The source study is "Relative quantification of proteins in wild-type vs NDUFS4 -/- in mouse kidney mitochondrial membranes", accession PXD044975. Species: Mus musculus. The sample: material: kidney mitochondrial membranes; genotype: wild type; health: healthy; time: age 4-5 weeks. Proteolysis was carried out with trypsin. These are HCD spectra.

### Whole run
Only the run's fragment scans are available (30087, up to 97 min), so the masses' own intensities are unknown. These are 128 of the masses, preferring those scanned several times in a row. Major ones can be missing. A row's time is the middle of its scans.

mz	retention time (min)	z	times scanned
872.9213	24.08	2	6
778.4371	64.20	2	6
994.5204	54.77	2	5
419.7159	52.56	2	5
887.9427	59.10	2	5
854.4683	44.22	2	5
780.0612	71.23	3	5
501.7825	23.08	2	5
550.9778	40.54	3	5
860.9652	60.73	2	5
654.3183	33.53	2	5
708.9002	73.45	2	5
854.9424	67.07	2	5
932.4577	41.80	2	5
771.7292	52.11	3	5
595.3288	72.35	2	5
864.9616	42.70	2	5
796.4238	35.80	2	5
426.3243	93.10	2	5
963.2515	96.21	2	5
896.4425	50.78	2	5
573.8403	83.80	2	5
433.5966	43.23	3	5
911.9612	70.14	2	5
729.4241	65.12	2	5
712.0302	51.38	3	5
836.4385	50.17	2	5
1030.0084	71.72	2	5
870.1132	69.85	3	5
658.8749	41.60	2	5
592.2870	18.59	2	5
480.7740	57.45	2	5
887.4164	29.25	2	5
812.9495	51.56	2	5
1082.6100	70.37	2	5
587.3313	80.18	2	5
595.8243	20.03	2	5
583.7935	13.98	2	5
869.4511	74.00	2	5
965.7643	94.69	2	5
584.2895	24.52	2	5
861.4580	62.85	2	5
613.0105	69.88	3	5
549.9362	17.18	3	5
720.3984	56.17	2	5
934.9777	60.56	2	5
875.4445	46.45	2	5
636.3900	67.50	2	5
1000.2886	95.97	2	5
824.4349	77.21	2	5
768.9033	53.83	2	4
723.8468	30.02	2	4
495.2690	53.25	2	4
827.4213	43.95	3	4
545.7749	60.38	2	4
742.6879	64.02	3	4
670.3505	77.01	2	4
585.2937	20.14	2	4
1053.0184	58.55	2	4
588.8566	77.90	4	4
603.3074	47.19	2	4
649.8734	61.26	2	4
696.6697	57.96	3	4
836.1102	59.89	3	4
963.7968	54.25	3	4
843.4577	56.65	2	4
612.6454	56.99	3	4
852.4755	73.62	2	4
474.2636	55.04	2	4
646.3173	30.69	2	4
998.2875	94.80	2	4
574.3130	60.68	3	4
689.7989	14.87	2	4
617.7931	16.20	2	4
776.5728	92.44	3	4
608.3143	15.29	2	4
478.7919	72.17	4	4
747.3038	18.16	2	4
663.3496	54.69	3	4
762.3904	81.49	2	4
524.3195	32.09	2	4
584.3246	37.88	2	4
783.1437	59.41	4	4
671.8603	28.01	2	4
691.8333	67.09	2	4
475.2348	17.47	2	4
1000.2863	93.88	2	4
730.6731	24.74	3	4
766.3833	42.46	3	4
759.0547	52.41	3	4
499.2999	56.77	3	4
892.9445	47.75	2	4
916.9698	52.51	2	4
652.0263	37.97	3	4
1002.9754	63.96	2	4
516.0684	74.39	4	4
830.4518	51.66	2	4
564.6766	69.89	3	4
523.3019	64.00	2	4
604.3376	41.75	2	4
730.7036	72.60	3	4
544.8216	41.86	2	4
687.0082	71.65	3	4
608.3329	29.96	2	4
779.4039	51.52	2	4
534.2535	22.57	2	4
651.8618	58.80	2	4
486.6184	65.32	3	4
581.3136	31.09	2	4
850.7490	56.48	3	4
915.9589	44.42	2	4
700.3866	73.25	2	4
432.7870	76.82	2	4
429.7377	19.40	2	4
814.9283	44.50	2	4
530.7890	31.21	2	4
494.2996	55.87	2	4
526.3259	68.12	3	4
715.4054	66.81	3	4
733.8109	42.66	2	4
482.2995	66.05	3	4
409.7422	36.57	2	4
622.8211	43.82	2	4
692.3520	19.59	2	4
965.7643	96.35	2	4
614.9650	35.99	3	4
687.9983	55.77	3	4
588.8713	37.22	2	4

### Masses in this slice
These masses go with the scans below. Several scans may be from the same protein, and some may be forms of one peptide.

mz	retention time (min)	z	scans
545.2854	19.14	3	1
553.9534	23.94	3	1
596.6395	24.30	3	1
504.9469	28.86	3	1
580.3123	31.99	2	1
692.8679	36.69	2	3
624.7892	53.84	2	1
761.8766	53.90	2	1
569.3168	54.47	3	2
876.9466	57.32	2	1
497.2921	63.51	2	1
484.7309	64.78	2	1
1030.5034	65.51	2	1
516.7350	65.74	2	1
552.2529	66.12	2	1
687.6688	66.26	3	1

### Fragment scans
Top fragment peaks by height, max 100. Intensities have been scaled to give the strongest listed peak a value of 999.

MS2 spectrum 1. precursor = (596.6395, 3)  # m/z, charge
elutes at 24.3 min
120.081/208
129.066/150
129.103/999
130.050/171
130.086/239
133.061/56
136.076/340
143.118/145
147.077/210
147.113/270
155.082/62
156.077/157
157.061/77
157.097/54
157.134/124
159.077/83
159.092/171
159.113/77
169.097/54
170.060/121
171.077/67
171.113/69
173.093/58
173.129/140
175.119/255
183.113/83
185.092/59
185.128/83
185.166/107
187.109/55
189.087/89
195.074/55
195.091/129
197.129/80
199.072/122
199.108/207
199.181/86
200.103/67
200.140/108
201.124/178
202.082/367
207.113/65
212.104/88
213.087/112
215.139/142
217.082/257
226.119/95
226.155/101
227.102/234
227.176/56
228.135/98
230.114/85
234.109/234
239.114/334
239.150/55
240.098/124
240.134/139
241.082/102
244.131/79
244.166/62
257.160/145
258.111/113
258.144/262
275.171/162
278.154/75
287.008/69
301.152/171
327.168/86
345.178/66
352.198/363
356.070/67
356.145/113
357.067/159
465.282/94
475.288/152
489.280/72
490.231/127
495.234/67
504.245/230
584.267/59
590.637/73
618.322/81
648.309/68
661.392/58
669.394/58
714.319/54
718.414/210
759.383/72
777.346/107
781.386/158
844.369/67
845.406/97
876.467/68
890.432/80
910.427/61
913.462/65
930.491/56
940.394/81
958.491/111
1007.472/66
Potential peptides: {"QESEKPEELGSVTVQK": "90%"}
Interpreted peaks: [(129.103, "y1-H2O"), (147.113, "y1"), (258.144, "y2-NH3"), (130.086, "y1-NH3"), (718.414, "y7"), (275.171, "y2"), (475.288, "y4"), (257.160, "y2-H2O"), (240.098, "b2-H2O"), (258.111, "b2"), (241.082, "b2-NH3"), (230.114, "a2"), (940.394, "b8-NH3"), (590.637, "p-H2O(3+)"), (648.309, "b12-H2O(2+)"), (584.267, "b5-H2O"), (661.392, "y6")]

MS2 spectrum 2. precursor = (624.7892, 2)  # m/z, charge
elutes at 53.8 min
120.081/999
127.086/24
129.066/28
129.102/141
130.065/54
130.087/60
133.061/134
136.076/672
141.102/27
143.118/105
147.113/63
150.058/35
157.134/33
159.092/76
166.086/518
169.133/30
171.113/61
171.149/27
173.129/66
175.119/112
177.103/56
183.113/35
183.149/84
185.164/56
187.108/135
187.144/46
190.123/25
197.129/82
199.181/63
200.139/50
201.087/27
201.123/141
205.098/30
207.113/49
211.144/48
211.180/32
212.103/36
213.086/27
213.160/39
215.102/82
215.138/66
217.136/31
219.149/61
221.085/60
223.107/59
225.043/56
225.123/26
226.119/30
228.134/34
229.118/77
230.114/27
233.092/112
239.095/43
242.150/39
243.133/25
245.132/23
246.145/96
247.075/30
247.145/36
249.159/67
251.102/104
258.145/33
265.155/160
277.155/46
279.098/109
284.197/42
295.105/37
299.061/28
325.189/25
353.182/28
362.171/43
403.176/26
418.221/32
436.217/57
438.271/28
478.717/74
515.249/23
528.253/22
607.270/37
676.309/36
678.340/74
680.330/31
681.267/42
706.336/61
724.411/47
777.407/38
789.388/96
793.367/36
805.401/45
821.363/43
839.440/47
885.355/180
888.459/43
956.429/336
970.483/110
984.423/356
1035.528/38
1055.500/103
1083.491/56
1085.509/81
Potential peptides: {"YDMDRFGVVF": "99%"}
Interpreted peaks: [(120.081, "imm. F"), (136.076, "imm. Y"), (166.086, "y1"), (984.423, "b8"), (956.429, "a8"), (885.355, "b7"), (265.155, "y2"), (970.483, "y8"), (279.098, "b2"), (251.102, "a2"), (1055.500, "a9"), (1085.509, "y9"), (1083.491, "b9"), (177.103, "FG-CO internal"), (724.411, "y6"), (839.440, "y7"), (681.267, "b5"), (247.145, "y2-H2O"), (247.075, "DM internal"), (205.098, "FG internal"), (403.176, "MDR internal")]

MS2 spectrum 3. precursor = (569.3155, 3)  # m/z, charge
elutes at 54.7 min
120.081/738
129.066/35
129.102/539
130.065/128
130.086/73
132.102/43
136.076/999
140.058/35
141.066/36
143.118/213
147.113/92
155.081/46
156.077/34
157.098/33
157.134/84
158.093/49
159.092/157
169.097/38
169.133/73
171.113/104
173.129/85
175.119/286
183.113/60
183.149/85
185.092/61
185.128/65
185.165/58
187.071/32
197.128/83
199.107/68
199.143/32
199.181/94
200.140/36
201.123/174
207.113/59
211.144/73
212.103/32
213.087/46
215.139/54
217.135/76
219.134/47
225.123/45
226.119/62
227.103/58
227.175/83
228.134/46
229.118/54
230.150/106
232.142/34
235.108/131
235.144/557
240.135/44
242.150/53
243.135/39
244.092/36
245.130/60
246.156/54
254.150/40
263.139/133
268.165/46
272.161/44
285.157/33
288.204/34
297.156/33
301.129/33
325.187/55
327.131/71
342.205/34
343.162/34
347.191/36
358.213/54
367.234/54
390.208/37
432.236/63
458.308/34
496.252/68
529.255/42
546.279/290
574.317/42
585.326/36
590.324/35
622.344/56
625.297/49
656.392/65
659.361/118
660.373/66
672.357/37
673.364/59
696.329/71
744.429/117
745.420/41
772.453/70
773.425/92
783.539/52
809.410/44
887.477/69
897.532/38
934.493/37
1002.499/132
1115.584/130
Potential peptides: {"YVVTKLDDLINWAR": "99%"}
Interpreted peaks: [(136.076, "imm. Y"), (235.144, "a2"), (546.279, "y4"), (175.119, "y1"), (159.092, "imm. W"), (263.139, "b2"), (1002.499, "y8"), (1115.584, "y9"), (659.361, "y5"), (772.453, "y6"), (887.477, "y7"), (432.236, "y3"), (245.130, "b2-H2O"), (622.344, "y10(2+)"), (246.156, "y2"), (158.093, "y1-NH3"), (529.255, "y4-NH3"), (934.493, "b8"), (342.205, "DLI internal")]

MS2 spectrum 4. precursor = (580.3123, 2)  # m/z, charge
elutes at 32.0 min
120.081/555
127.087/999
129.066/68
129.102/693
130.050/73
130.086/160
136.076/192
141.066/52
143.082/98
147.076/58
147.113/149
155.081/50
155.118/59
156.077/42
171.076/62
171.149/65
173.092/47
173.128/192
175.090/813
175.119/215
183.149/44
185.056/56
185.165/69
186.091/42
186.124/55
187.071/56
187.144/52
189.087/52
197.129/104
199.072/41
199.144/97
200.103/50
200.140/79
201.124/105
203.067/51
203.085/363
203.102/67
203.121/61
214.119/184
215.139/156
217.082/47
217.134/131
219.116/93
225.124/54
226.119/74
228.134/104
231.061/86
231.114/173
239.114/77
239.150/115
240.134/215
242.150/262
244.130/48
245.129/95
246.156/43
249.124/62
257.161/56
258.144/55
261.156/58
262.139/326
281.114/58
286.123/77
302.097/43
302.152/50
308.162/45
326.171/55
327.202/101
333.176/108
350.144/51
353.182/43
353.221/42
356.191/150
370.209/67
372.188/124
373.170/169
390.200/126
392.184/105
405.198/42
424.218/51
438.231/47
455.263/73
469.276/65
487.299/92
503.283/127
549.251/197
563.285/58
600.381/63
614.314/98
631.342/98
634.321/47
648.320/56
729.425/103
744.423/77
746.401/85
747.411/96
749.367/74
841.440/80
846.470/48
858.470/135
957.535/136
Potential peptides: {"AMVNLQIQKD": "99%"}
Interpreted peaks: [(175.090, "a2"), (203.085, "b2"), (262.139, "y2"), (373.170, "y3-NH3"), (356.191, "NLQ internal"), (957.535, "y8"), (858.470, "y7"), (503.283, "y4"), (390.200, "y3"), (372.188, "y3-H2O"), (327.202, "VNL internal"), (614.314, "y5-NH3"), (631.342, "y5"), (841.440, "y7-NH3"), (744.423, "y6"), (455.263, "VNLQ internal"), (370.209, "QIQ internal"), (469.276, "NLQI internal"), (302.152, "b3"), (244.130, "y2-H2O")]

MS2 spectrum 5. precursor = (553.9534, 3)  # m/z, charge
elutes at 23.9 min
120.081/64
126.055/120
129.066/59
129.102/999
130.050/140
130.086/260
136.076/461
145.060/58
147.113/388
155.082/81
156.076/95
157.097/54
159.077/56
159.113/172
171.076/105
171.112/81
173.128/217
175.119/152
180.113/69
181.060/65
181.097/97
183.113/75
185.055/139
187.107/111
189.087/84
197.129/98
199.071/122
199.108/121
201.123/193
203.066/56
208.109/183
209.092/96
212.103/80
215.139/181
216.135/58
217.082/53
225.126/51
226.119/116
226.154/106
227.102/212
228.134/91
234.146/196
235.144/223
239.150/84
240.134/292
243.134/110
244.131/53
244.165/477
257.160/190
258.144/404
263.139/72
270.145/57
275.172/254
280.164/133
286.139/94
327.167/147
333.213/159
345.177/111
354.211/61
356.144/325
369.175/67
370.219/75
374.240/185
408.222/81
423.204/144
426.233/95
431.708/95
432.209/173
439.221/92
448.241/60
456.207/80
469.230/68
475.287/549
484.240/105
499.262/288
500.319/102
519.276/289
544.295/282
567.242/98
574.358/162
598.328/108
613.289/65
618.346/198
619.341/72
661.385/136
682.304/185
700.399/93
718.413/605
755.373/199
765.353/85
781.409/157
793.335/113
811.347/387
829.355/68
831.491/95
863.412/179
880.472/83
Relative to scan 1, the neutral mass is about 128.06 Da lighter. Recurring here: scan 1's y1, y2, y4, y6 and y7.
Potential peptides: {"ESEKPEELGSVTVQK": "99%"}
Interpreted peaks: [(129.102, "y1-H2O"), (718.413, "y7"), (475.287, "y4"), (258.144, "y2-NH3"), (147.113, "y1"), (811.347, "b7-H2O"), (356.144, "PEE internal"), (130.086, "y1-NH3"), (275.172, "y2"), (257.160, "y2-H2O"), (682.304, "b6-H2O"), (374.240, "y3"), (574.358, "y5"), (327.167, "SEK-H2O internal"), (661.385, "y6"), (199.071, "b2-H2O"), (226.119, "GSV-H2O internal"), (345.177, "SEK internal"), (484.240, "EKPE internal"), (831.491, "y8"), (286.139, "b5(2+)"), (700.399, "y7-H2O"), (189.087, "a2"), (456.207, "b4-H2O"), (829.355, "b7"), (469.230, "PEEL internal"), (244.131, "GSV internal"), (217.082, "b2")]

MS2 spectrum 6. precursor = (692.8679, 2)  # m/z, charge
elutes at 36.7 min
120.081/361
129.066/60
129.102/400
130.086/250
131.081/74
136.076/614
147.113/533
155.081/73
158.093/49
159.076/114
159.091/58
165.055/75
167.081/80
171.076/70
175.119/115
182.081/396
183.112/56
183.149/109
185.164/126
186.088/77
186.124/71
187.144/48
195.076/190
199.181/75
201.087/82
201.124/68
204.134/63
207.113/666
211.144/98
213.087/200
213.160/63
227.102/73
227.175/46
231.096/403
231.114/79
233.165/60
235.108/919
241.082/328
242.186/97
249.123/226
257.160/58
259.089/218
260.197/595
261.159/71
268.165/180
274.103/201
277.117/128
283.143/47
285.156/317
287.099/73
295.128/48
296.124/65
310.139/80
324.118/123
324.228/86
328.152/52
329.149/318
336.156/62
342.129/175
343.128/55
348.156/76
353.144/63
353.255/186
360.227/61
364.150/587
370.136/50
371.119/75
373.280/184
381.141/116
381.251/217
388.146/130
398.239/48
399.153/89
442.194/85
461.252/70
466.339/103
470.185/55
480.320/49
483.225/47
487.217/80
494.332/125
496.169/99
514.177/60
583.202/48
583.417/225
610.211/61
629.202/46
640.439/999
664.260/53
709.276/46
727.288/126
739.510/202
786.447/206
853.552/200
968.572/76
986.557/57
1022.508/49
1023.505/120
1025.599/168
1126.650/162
Potential peptides: {"EETGDNVGPLIIK": "99%"}
Interpreted peaks: [(640.439, "y6"), (260.197, "y2"), (147.113, "y1"), (231.096, "a2"), (129.102, "y1-H2O"), (241.082, "b2-H2O"), (130.086, "y1-NH3"), (583.417, "y5"), (259.089, "b2"), (381.251, "GPLI internal"), (739.510, "y7"), (274.103, "TGD internal"), (853.552, "y8"), (373.280, "y3"), (268.165, "GPL internal"), (342.129, "b3-H2O"), (1025.599, "y10"), (1126.650, "y11"), (388.146, "TGDN internal"), (727.288, "b7-H2O"), (242.186, "y2-H2O"), (399.153, "b4-H2O"), (324.228, "PLI internal"), (968.572, "y9"), (287.099, "GDN internal"), (514.177, "b5-H2O"), (629.202, "b6-NH3")]

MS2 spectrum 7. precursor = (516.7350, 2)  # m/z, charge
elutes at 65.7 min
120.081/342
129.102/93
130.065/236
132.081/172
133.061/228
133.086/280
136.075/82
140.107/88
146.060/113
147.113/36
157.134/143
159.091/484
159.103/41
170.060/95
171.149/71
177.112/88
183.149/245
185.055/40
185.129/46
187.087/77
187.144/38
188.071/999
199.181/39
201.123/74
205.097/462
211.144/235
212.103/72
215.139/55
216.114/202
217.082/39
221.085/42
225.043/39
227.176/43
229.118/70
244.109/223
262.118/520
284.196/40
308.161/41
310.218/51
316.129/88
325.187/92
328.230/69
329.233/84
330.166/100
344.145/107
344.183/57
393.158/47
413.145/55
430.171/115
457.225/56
Potential peptides: {"WENPLMGW": "99%"}
Interpreted peaks: [(262.118, "y2"), (159.091, "imm. W"), (205.097, "y1"), (244.109, "y2-H2O"), (430.171, "b3"), (325.187, "NPL internal"), (316.129, "b2"), (187.087, "y1-H2O"), (413.145, "b3-NH3"), (393.158, "y3")]

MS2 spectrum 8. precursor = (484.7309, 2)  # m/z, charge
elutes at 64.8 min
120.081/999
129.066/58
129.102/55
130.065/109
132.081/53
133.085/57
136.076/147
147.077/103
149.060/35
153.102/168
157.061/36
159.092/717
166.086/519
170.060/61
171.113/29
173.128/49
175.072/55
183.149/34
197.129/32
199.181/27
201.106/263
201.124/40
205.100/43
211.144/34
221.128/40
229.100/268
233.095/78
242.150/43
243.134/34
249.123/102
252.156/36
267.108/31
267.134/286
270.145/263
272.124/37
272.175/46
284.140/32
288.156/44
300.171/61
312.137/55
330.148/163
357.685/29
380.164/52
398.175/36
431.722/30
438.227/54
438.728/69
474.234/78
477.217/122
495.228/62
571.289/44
Potential peptides: {"SSLWPMTF": "99%"}
Interpreted peaks: [(120.081, "imm. F"), (159.092, "imm. W"), (166.086, "y1"), (267.134, "y2"), (229.100, "PM internal"), (201.106, "PM-CO internal"), (270.145, "b3-H2O"), (330.148, "PMT internal"), (477.217, "y4-H2O"), (147.077, "a2"), (249.123, "y2-H2O"), (233.095, "MT internal"), (474.234, "b4"), (495.228, "y4"), (300.171, "LW internal"), (175.072, "b2"), (312.137, "PMT-H2O internal"), (380.164, "y3-H2O"), (173.128, "SL-CO internal"), (272.175, "LW-CO internal"), (288.156, "b3"), (571.289, "b5"), (205.100, "MT-CO internal"), (201.124, "SL internal"), (398.175, "y3"), (157.061, "b2-H2O"), (284.140, "WP internal")]

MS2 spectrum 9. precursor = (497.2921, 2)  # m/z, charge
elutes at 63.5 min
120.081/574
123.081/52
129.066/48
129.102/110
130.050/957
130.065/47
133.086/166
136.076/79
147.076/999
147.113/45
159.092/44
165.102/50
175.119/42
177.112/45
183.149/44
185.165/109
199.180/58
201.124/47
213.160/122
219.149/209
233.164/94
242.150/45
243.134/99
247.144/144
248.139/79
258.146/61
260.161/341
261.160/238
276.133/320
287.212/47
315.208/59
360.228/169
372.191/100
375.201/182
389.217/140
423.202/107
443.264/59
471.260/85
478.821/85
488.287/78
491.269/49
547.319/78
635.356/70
Potential peptides: {"VFQFLVLQ": "98%"}
Interpreted peaks: [(147.076, "y1"), (130.050, "y1-NH3"), (120.081, "imm. F"), (260.161, "y2"), (276.133, "FQ internal"), (261.160, "FL internal"), (219.149, "a2"), (375.201, "b3"), (360.228, "FLV internal"), (247.144, "b2"), (389.217, "QFL internal"), (213.160, "LV internal"), (185.165, "LV-CO internal"), (423.202, "FQF internal"), (243.134, "y2-NH3"), (233.164, "FL-CO internal"), (248.139, "FQ-CO internal"), (488.287, "p-H2O(2+)"), (635.356, "b5"), (129.066, "y1-H2O"), (242.150, "y2-H2O")]

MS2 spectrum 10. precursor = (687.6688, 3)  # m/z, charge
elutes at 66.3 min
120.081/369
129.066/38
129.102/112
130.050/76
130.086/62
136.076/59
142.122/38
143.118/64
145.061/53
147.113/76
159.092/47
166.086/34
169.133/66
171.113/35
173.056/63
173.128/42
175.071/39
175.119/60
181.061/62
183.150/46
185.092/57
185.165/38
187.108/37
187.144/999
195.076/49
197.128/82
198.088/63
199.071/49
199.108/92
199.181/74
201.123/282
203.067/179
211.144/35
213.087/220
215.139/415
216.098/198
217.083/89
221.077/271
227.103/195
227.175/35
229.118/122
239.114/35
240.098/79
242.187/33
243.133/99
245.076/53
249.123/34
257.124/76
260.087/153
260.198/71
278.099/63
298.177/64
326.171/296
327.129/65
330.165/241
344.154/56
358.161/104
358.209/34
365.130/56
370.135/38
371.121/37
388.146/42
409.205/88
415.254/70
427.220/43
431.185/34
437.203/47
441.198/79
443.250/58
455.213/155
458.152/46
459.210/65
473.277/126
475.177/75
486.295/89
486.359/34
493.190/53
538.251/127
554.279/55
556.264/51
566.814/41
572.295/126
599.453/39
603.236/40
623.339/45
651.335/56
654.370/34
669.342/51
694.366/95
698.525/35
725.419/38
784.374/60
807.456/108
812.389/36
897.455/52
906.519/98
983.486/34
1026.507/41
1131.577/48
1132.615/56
Potential peptides: {"TIDIEPDIETLLSQQSGN(deam)S": "98%"}
Interpreted peaks: [(187.144, "a2"), (215.139, "b2"), (326.171, "PDI internal"), (221.077, "y2"), (330.165, "b3"), (203.067, "y2-H2O"), (455.213, "DIEP internal"), (260.087, "y3-H2O"), (572.295, "b5"), (358.161, "DIE internal"), (197.128, "b2-H2O"), (475.177, "y5-H2O"), (415.254, "a4"), (459.210, "DIET internal"), (278.099, "y3"), (784.374, "b7"), (443.250, "b4"), (344.154, "SQQ internal"), (365.130, "y4"), (651.335, "b6-H2O"), (554.279, "b5-H2O"), (493.190, "y5"), (897.455, "b8"), (669.342, "b6"), (556.264, "PDIET internal"), (388.146, "QSGN(deam) internal"), (1026.507, "b9"), (603.236, "y6-H2O"), (431.185, "SQQS internal")]

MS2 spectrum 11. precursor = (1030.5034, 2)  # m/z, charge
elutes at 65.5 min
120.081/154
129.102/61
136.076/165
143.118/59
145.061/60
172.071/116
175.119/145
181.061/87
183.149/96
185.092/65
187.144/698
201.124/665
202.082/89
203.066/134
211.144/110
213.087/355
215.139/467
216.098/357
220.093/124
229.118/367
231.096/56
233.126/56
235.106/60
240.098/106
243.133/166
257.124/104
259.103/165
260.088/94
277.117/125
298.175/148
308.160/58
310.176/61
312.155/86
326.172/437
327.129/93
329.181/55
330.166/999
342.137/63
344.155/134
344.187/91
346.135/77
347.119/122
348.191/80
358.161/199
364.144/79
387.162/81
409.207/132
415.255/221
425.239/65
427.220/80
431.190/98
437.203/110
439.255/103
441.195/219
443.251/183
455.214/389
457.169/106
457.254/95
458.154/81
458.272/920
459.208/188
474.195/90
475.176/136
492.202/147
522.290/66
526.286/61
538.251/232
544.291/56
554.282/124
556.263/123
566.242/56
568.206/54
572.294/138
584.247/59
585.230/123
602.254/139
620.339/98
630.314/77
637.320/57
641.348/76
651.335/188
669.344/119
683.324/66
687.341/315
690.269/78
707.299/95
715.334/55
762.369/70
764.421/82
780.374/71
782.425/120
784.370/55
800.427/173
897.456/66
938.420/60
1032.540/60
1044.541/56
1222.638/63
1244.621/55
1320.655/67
Compared with scan 10, this peptide measures about 0.99 Da lighter. Recurring here: scan 10's b2, b3, b4, b5, b6, b7 and b8. Moved by the same mass: that scan's y4 to 364.144, y5 to 492.202.
Potential peptides: {"TIDIEPDIETLLSQQSGNS": "99%"}
Interpreted peaks: [(330.166, "b3"), (187.144, "a2"), (215.139, "b2"), (326.172, "PDI internal"), (455.214, "DIEP internal"), (415.255, "a4"), (358.161, "DIE internal"), (459.208, "DIET internal"), (651.335, "b6-H2O"), (443.251, "b4"), (259.103, "y3-H2O"), (492.202, "y5"), (602.254, "y6-H2O"), (572.294, "b5"), (475.176, "y5-NH3"), (344.155, "SQQ internal"), (203.066, "y2-NH3"), (277.117, "y3"), (220.093, "y2"), (554.282, "b5-H2O"), (556.263, "PDIET internal"), (347.119, "y4-NH3"), (669.344, "b6"), (431.190, "SQQS internal"), (707.299, "y7"), (260.088, "y3-NH3"), (474.195, "y5-H2O"), (202.082, "y2-H2O"), (312.155, "b3-H2O"), (387.162, "QSGN internal"), (364.144, "y4"), (690.269, "y7-NH3"), (346.135, "y4-H2O"), (641.348, "a6"), (897.456, "b8"), (425.239, "b4-H2O"), (1222.638, "b11-H2O"), (329.181, "LSQ internal"), (784.370, "b7")]

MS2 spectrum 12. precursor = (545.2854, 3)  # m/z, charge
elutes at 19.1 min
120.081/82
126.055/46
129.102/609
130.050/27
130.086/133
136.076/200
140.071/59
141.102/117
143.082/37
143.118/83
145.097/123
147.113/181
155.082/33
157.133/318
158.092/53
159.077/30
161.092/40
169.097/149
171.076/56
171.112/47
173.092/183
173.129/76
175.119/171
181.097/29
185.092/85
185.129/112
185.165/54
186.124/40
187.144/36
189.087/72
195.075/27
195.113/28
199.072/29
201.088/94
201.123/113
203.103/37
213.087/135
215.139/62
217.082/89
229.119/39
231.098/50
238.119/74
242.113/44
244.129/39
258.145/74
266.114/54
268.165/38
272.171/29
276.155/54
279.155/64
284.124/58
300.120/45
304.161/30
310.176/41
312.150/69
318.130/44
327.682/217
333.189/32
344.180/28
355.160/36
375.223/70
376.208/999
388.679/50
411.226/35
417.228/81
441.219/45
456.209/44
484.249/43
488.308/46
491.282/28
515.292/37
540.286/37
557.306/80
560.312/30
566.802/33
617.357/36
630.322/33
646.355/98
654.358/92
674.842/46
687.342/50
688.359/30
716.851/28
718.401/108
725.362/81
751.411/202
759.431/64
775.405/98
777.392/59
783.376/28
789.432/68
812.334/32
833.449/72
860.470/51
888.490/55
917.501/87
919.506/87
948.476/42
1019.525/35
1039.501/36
Potential peptides: {"ALTSELAN(deam)ARDESKK": "95%"}
Interpreted peaks: [(129.102, "y1-H2O"), (157.133, "a2"), (147.113, "y1"), (130.086, "y1-NH3"), (185.129, "b2"), (417.228, "y7(2+)"), (725.362, "y13(2+)"), (833.449, "y7"), (674.842, "y12(2+)"), (948.476, "y8"), (268.165, "b3-H2O"), (566.802, "y10(2+)"), (491.282, "y4"), (716.851, "y13-NH3(2+)")]

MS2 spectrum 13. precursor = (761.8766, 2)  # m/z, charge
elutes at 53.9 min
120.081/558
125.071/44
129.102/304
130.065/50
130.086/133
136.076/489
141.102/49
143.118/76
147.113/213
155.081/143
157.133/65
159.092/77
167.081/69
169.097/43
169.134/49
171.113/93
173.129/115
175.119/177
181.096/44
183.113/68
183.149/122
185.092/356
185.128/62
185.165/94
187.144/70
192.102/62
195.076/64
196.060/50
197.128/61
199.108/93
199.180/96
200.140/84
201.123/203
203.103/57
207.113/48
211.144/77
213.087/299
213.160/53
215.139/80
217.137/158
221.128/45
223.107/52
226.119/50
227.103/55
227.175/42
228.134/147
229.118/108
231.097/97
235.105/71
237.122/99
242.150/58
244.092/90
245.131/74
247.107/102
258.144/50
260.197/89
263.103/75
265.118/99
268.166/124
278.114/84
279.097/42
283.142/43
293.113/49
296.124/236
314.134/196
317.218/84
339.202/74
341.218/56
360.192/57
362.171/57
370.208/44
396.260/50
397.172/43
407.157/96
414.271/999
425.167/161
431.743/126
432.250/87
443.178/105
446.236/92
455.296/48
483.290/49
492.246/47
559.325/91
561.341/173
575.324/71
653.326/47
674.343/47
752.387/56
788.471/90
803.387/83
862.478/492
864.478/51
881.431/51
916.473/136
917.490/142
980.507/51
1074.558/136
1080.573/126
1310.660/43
Potential peptides: {"DPTEYENLFPGLK": "99%"}
Interpreted peaks: [(414.271, "y4"), (120.081, "imm. F"), (136.076, "imm. Y"), (185.092, "a2"), (129.102, "y1-H2O"), (213.087, "b2"), (296.124, "b3-H2O"), (147.113, "y1"), (314.134, "b3"), (561.341, "y5"), (425.167, "b4-H2O"), (130.086, "y1-NH3"), (1080.573, "y9"), (268.166, "PGL internal"), (443.178, "b4"), (407.157, "YEN internal"), (788.471, "y7"), (260.197, "y2"), (317.218, "y3"), (195.076, "b2-H2O"), (396.260, "y4-H2O"), (1310.660, "y11")]

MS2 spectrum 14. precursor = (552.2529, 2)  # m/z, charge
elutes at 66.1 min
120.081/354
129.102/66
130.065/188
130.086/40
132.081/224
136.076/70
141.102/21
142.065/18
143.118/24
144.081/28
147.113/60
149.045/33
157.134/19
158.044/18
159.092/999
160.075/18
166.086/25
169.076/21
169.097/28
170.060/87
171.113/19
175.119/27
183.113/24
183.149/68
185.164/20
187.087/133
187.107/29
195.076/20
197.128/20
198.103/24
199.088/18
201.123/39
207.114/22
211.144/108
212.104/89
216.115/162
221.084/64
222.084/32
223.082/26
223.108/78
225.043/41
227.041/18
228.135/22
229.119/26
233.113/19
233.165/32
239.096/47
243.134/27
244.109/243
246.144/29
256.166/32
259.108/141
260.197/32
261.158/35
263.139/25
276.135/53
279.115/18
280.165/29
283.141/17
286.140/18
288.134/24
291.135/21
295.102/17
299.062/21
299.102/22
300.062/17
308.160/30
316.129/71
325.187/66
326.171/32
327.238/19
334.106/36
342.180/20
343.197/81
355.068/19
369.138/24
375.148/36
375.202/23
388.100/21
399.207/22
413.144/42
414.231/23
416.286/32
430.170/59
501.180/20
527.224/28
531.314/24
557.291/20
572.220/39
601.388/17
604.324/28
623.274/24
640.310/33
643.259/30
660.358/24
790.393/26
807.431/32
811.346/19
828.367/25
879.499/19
Compared with scan 7, this peptide measures about 71.04 Da heavier. Shared peaks include that scan's b2 and b3. Moved by the same mass: scan 7's y1 to 276.135 (y2 here).
Potential peptides: {"WENPLMGWA": "65%"}
Interpreted peaks: [(159.092, "imm. W"), (316.129, "b2"), (325.187, "NPL internal"), (430.170, "b3"), (276.135, "y2"), (413.144, "b3-NH3"), (375.148, "MGW internal"), (640.310, "b5"), (527.224, "b4"), (828.367, "b7"), (288.134, "a2"), (623.274, "b5-NH3"), (399.207, "PLMG internal"), (811.346, "b7-NH3")]

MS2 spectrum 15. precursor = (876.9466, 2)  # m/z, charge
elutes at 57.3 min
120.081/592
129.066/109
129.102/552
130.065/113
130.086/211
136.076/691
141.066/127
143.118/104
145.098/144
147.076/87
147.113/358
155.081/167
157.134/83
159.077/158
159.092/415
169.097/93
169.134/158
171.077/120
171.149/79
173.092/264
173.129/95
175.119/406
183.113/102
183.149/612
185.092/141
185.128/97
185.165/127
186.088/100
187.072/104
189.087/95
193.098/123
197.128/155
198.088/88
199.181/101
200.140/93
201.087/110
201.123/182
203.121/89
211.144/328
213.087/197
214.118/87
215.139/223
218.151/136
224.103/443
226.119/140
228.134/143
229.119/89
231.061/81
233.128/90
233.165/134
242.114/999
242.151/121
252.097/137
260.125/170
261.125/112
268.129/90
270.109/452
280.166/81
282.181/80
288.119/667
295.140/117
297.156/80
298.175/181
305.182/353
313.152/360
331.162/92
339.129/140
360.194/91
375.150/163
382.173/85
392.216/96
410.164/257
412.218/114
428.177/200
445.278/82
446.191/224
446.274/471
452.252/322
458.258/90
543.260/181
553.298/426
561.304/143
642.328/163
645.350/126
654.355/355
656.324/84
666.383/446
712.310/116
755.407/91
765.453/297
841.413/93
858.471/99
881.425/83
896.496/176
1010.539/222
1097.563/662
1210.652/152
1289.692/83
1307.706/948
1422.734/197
Potential peptides: {"ASTADPLSNMVLTFSAK": "99%"}
Interpreted peaks: [(242.114, "b3-H2O"), (1307.706, "y12"), (288.119, "TAD internal"), (1097.563, "y10"), (183.149, "PL-CO internal"), (120.081, "imm. F"), (129.102, "y1-H2O"), (270.109, "TAD-H2O internal"), (666.383, "y6"), (553.298, "y5"), (313.152, "b4-H2O"), (147.113, "y1"), (654.355, "y12(2+)"), (305.182, "y3"), (211.144, "PL internal"), (452.252, "y4"), (765.453, "y7"), (173.092, "TA internal"), (446.191, "b5"), (215.139, "LT internal"), (1010.539, "y9"), (130.086, "y1-NH3"), (428.177, "b5-H2O"), (1422.734, "y13"), (213.087, "DP internal"), (201.123, "y2-NH3"), (543.260, "PLSNM internal"), (298.175, "PLS internal"), (896.496, "y8"), (260.125, "b3"), (155.081, "TA-H2O internal"), (642.328, "PLSNMV internal"), (375.150, "STAD internal"), (159.077, "b2"), (197.128, "LT-H2O internal"), (1210.652, "y11"), (145.098, "TA-CO internal"), (185.092, "DP-CO internal"), (218.151, "y2"), (141.066, "b2-H2O"), (645.350, "y12-H2O(2+)"), (171.077, "ST-H2O internal"), (412.218, "PLSN internal"), (187.072, "AD internal"), (189.087, "ST internal"), (200.140, "y2-H2O"), (331.162, "b4"), (656.324, "b7"), (1289.692, "y12-H2O"), (280.166, "PLS-H2O internal")]

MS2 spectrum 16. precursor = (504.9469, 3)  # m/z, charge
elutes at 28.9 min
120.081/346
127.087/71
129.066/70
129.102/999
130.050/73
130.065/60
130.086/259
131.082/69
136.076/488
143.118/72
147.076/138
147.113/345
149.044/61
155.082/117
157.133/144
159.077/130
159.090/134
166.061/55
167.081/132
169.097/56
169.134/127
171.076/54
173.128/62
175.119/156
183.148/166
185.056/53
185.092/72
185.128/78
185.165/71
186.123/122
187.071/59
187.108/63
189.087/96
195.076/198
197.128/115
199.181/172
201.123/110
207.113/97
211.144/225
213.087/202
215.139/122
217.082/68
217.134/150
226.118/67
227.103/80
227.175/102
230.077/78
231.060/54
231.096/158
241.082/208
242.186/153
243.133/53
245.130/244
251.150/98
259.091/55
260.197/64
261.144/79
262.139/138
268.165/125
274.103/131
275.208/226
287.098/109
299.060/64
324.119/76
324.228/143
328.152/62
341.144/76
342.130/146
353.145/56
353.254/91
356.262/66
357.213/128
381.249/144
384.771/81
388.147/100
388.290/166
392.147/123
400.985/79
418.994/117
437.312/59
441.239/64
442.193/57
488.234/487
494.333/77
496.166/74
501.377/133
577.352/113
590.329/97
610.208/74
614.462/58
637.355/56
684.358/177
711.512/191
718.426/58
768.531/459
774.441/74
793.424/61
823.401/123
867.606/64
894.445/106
Against scan 6, this peptide measures about 128.10 Da heavier. Shared peaks include scan 6's b2 and y1. Shifted by that mass: scan 6's y2 to 388.290 (y3 here), y3 to 501.377 (y4 here), y5 to 711.512 (y6 here), y6 to 768.531 (y7 here), y7 to 867.606 (y8 here).
Potential peptides: {"EETGDNVGPLIIKK": "99%"}
Interpreted peaks: [(129.102, "y1-H2O"), (768.531, "y7"), (147.113, "y1"), (130.086, "y1-NH3"), (275.208, "y2"), (241.082, "b2-H2O"), (711.512, "y6"), (388.290, "y3"), (231.096, "a2"), (342.130, "b3-H2O"), (381.249, "GPLI internal"), (324.228, "PLI internal"), (501.377, "y4"), (274.103, "TGD internal"), (268.165, "GPL internal"), (577.352, "y11(2+)"), (287.098, "GDN internal"), (388.147, "TGDN internal"), (384.771, "y7(2+)"), (356.262, "y6(2+)"), (867.606, "y8"), (437.312, "PLII internal"), (614.462, "y5"), (259.091, "b2")]

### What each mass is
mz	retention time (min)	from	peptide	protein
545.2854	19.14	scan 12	ALTSELAN(deam)ARDESKK	Msn
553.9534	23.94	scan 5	ESEKPEELGSVTVQK	Mtch2
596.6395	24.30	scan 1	QESEKPEELGSVTVQK	Mtch2
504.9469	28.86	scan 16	EETGDNVGPLIIKK	Cisd1
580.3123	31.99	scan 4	AMVNLQIQKD	Cisd1
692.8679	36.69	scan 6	EETGDNVGPLIIK	Cisd1
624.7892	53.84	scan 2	YDMDRFGVVF	Ndufs7
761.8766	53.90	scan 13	DPTEYENLFPGLK	Copb2
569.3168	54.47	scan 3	YVVTKLDDLINWAR	Ndufs7
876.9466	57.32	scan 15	ASTADPLSNMVLTFSAK	Ndufs4
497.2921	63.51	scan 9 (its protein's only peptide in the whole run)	VFQFLVLQ	Mrpl37 (rests on one peptide)
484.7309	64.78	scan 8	SSLWPMTF	Ndufs7
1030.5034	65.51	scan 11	TIDIEPDIETLLSQQSGNS	Gpx1
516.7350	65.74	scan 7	WENPLMGW	Ndufs4
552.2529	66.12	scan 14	WENPLMGWA (uncertain)	Ndufs4, if the peptide is right
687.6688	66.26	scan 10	TIDIEPDIETLLSQQSGN(deam)S	Gpx1

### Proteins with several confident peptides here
- Scans 1 and 5: 2 peptides of Mitochondrial carrier homolog 2 (Mtch2, Q791V5). These scans cover residues 96-111 of its 303 residues.
- Scans 2, 3 and 8: 3 peptides of NADH dehydrogenase [ubiquinone] iron-sulfur protein 7, mitochondrial (Ndufs7, Q9DC70). These scans cover residues 73-86, 88-95 and 112-121 of its 224 residues.
- Scans 4, 6 and 16: 3 peptides of CDGSH iron-sulfur domain-containing protein 1 (Cisd1, Q91WS0). These scans cover residues 43-52 and 92-105 of its 108 residues.
- Scans 7 and 15: 2 peptides of NADH dehydrogenase [ubiquinone] iron-sulfur protein 4, mitochondrial (Ndufs4, Q9CXZ1). These scans cover residues 107-131 of its 175 residues. Scan 14 may belong here too.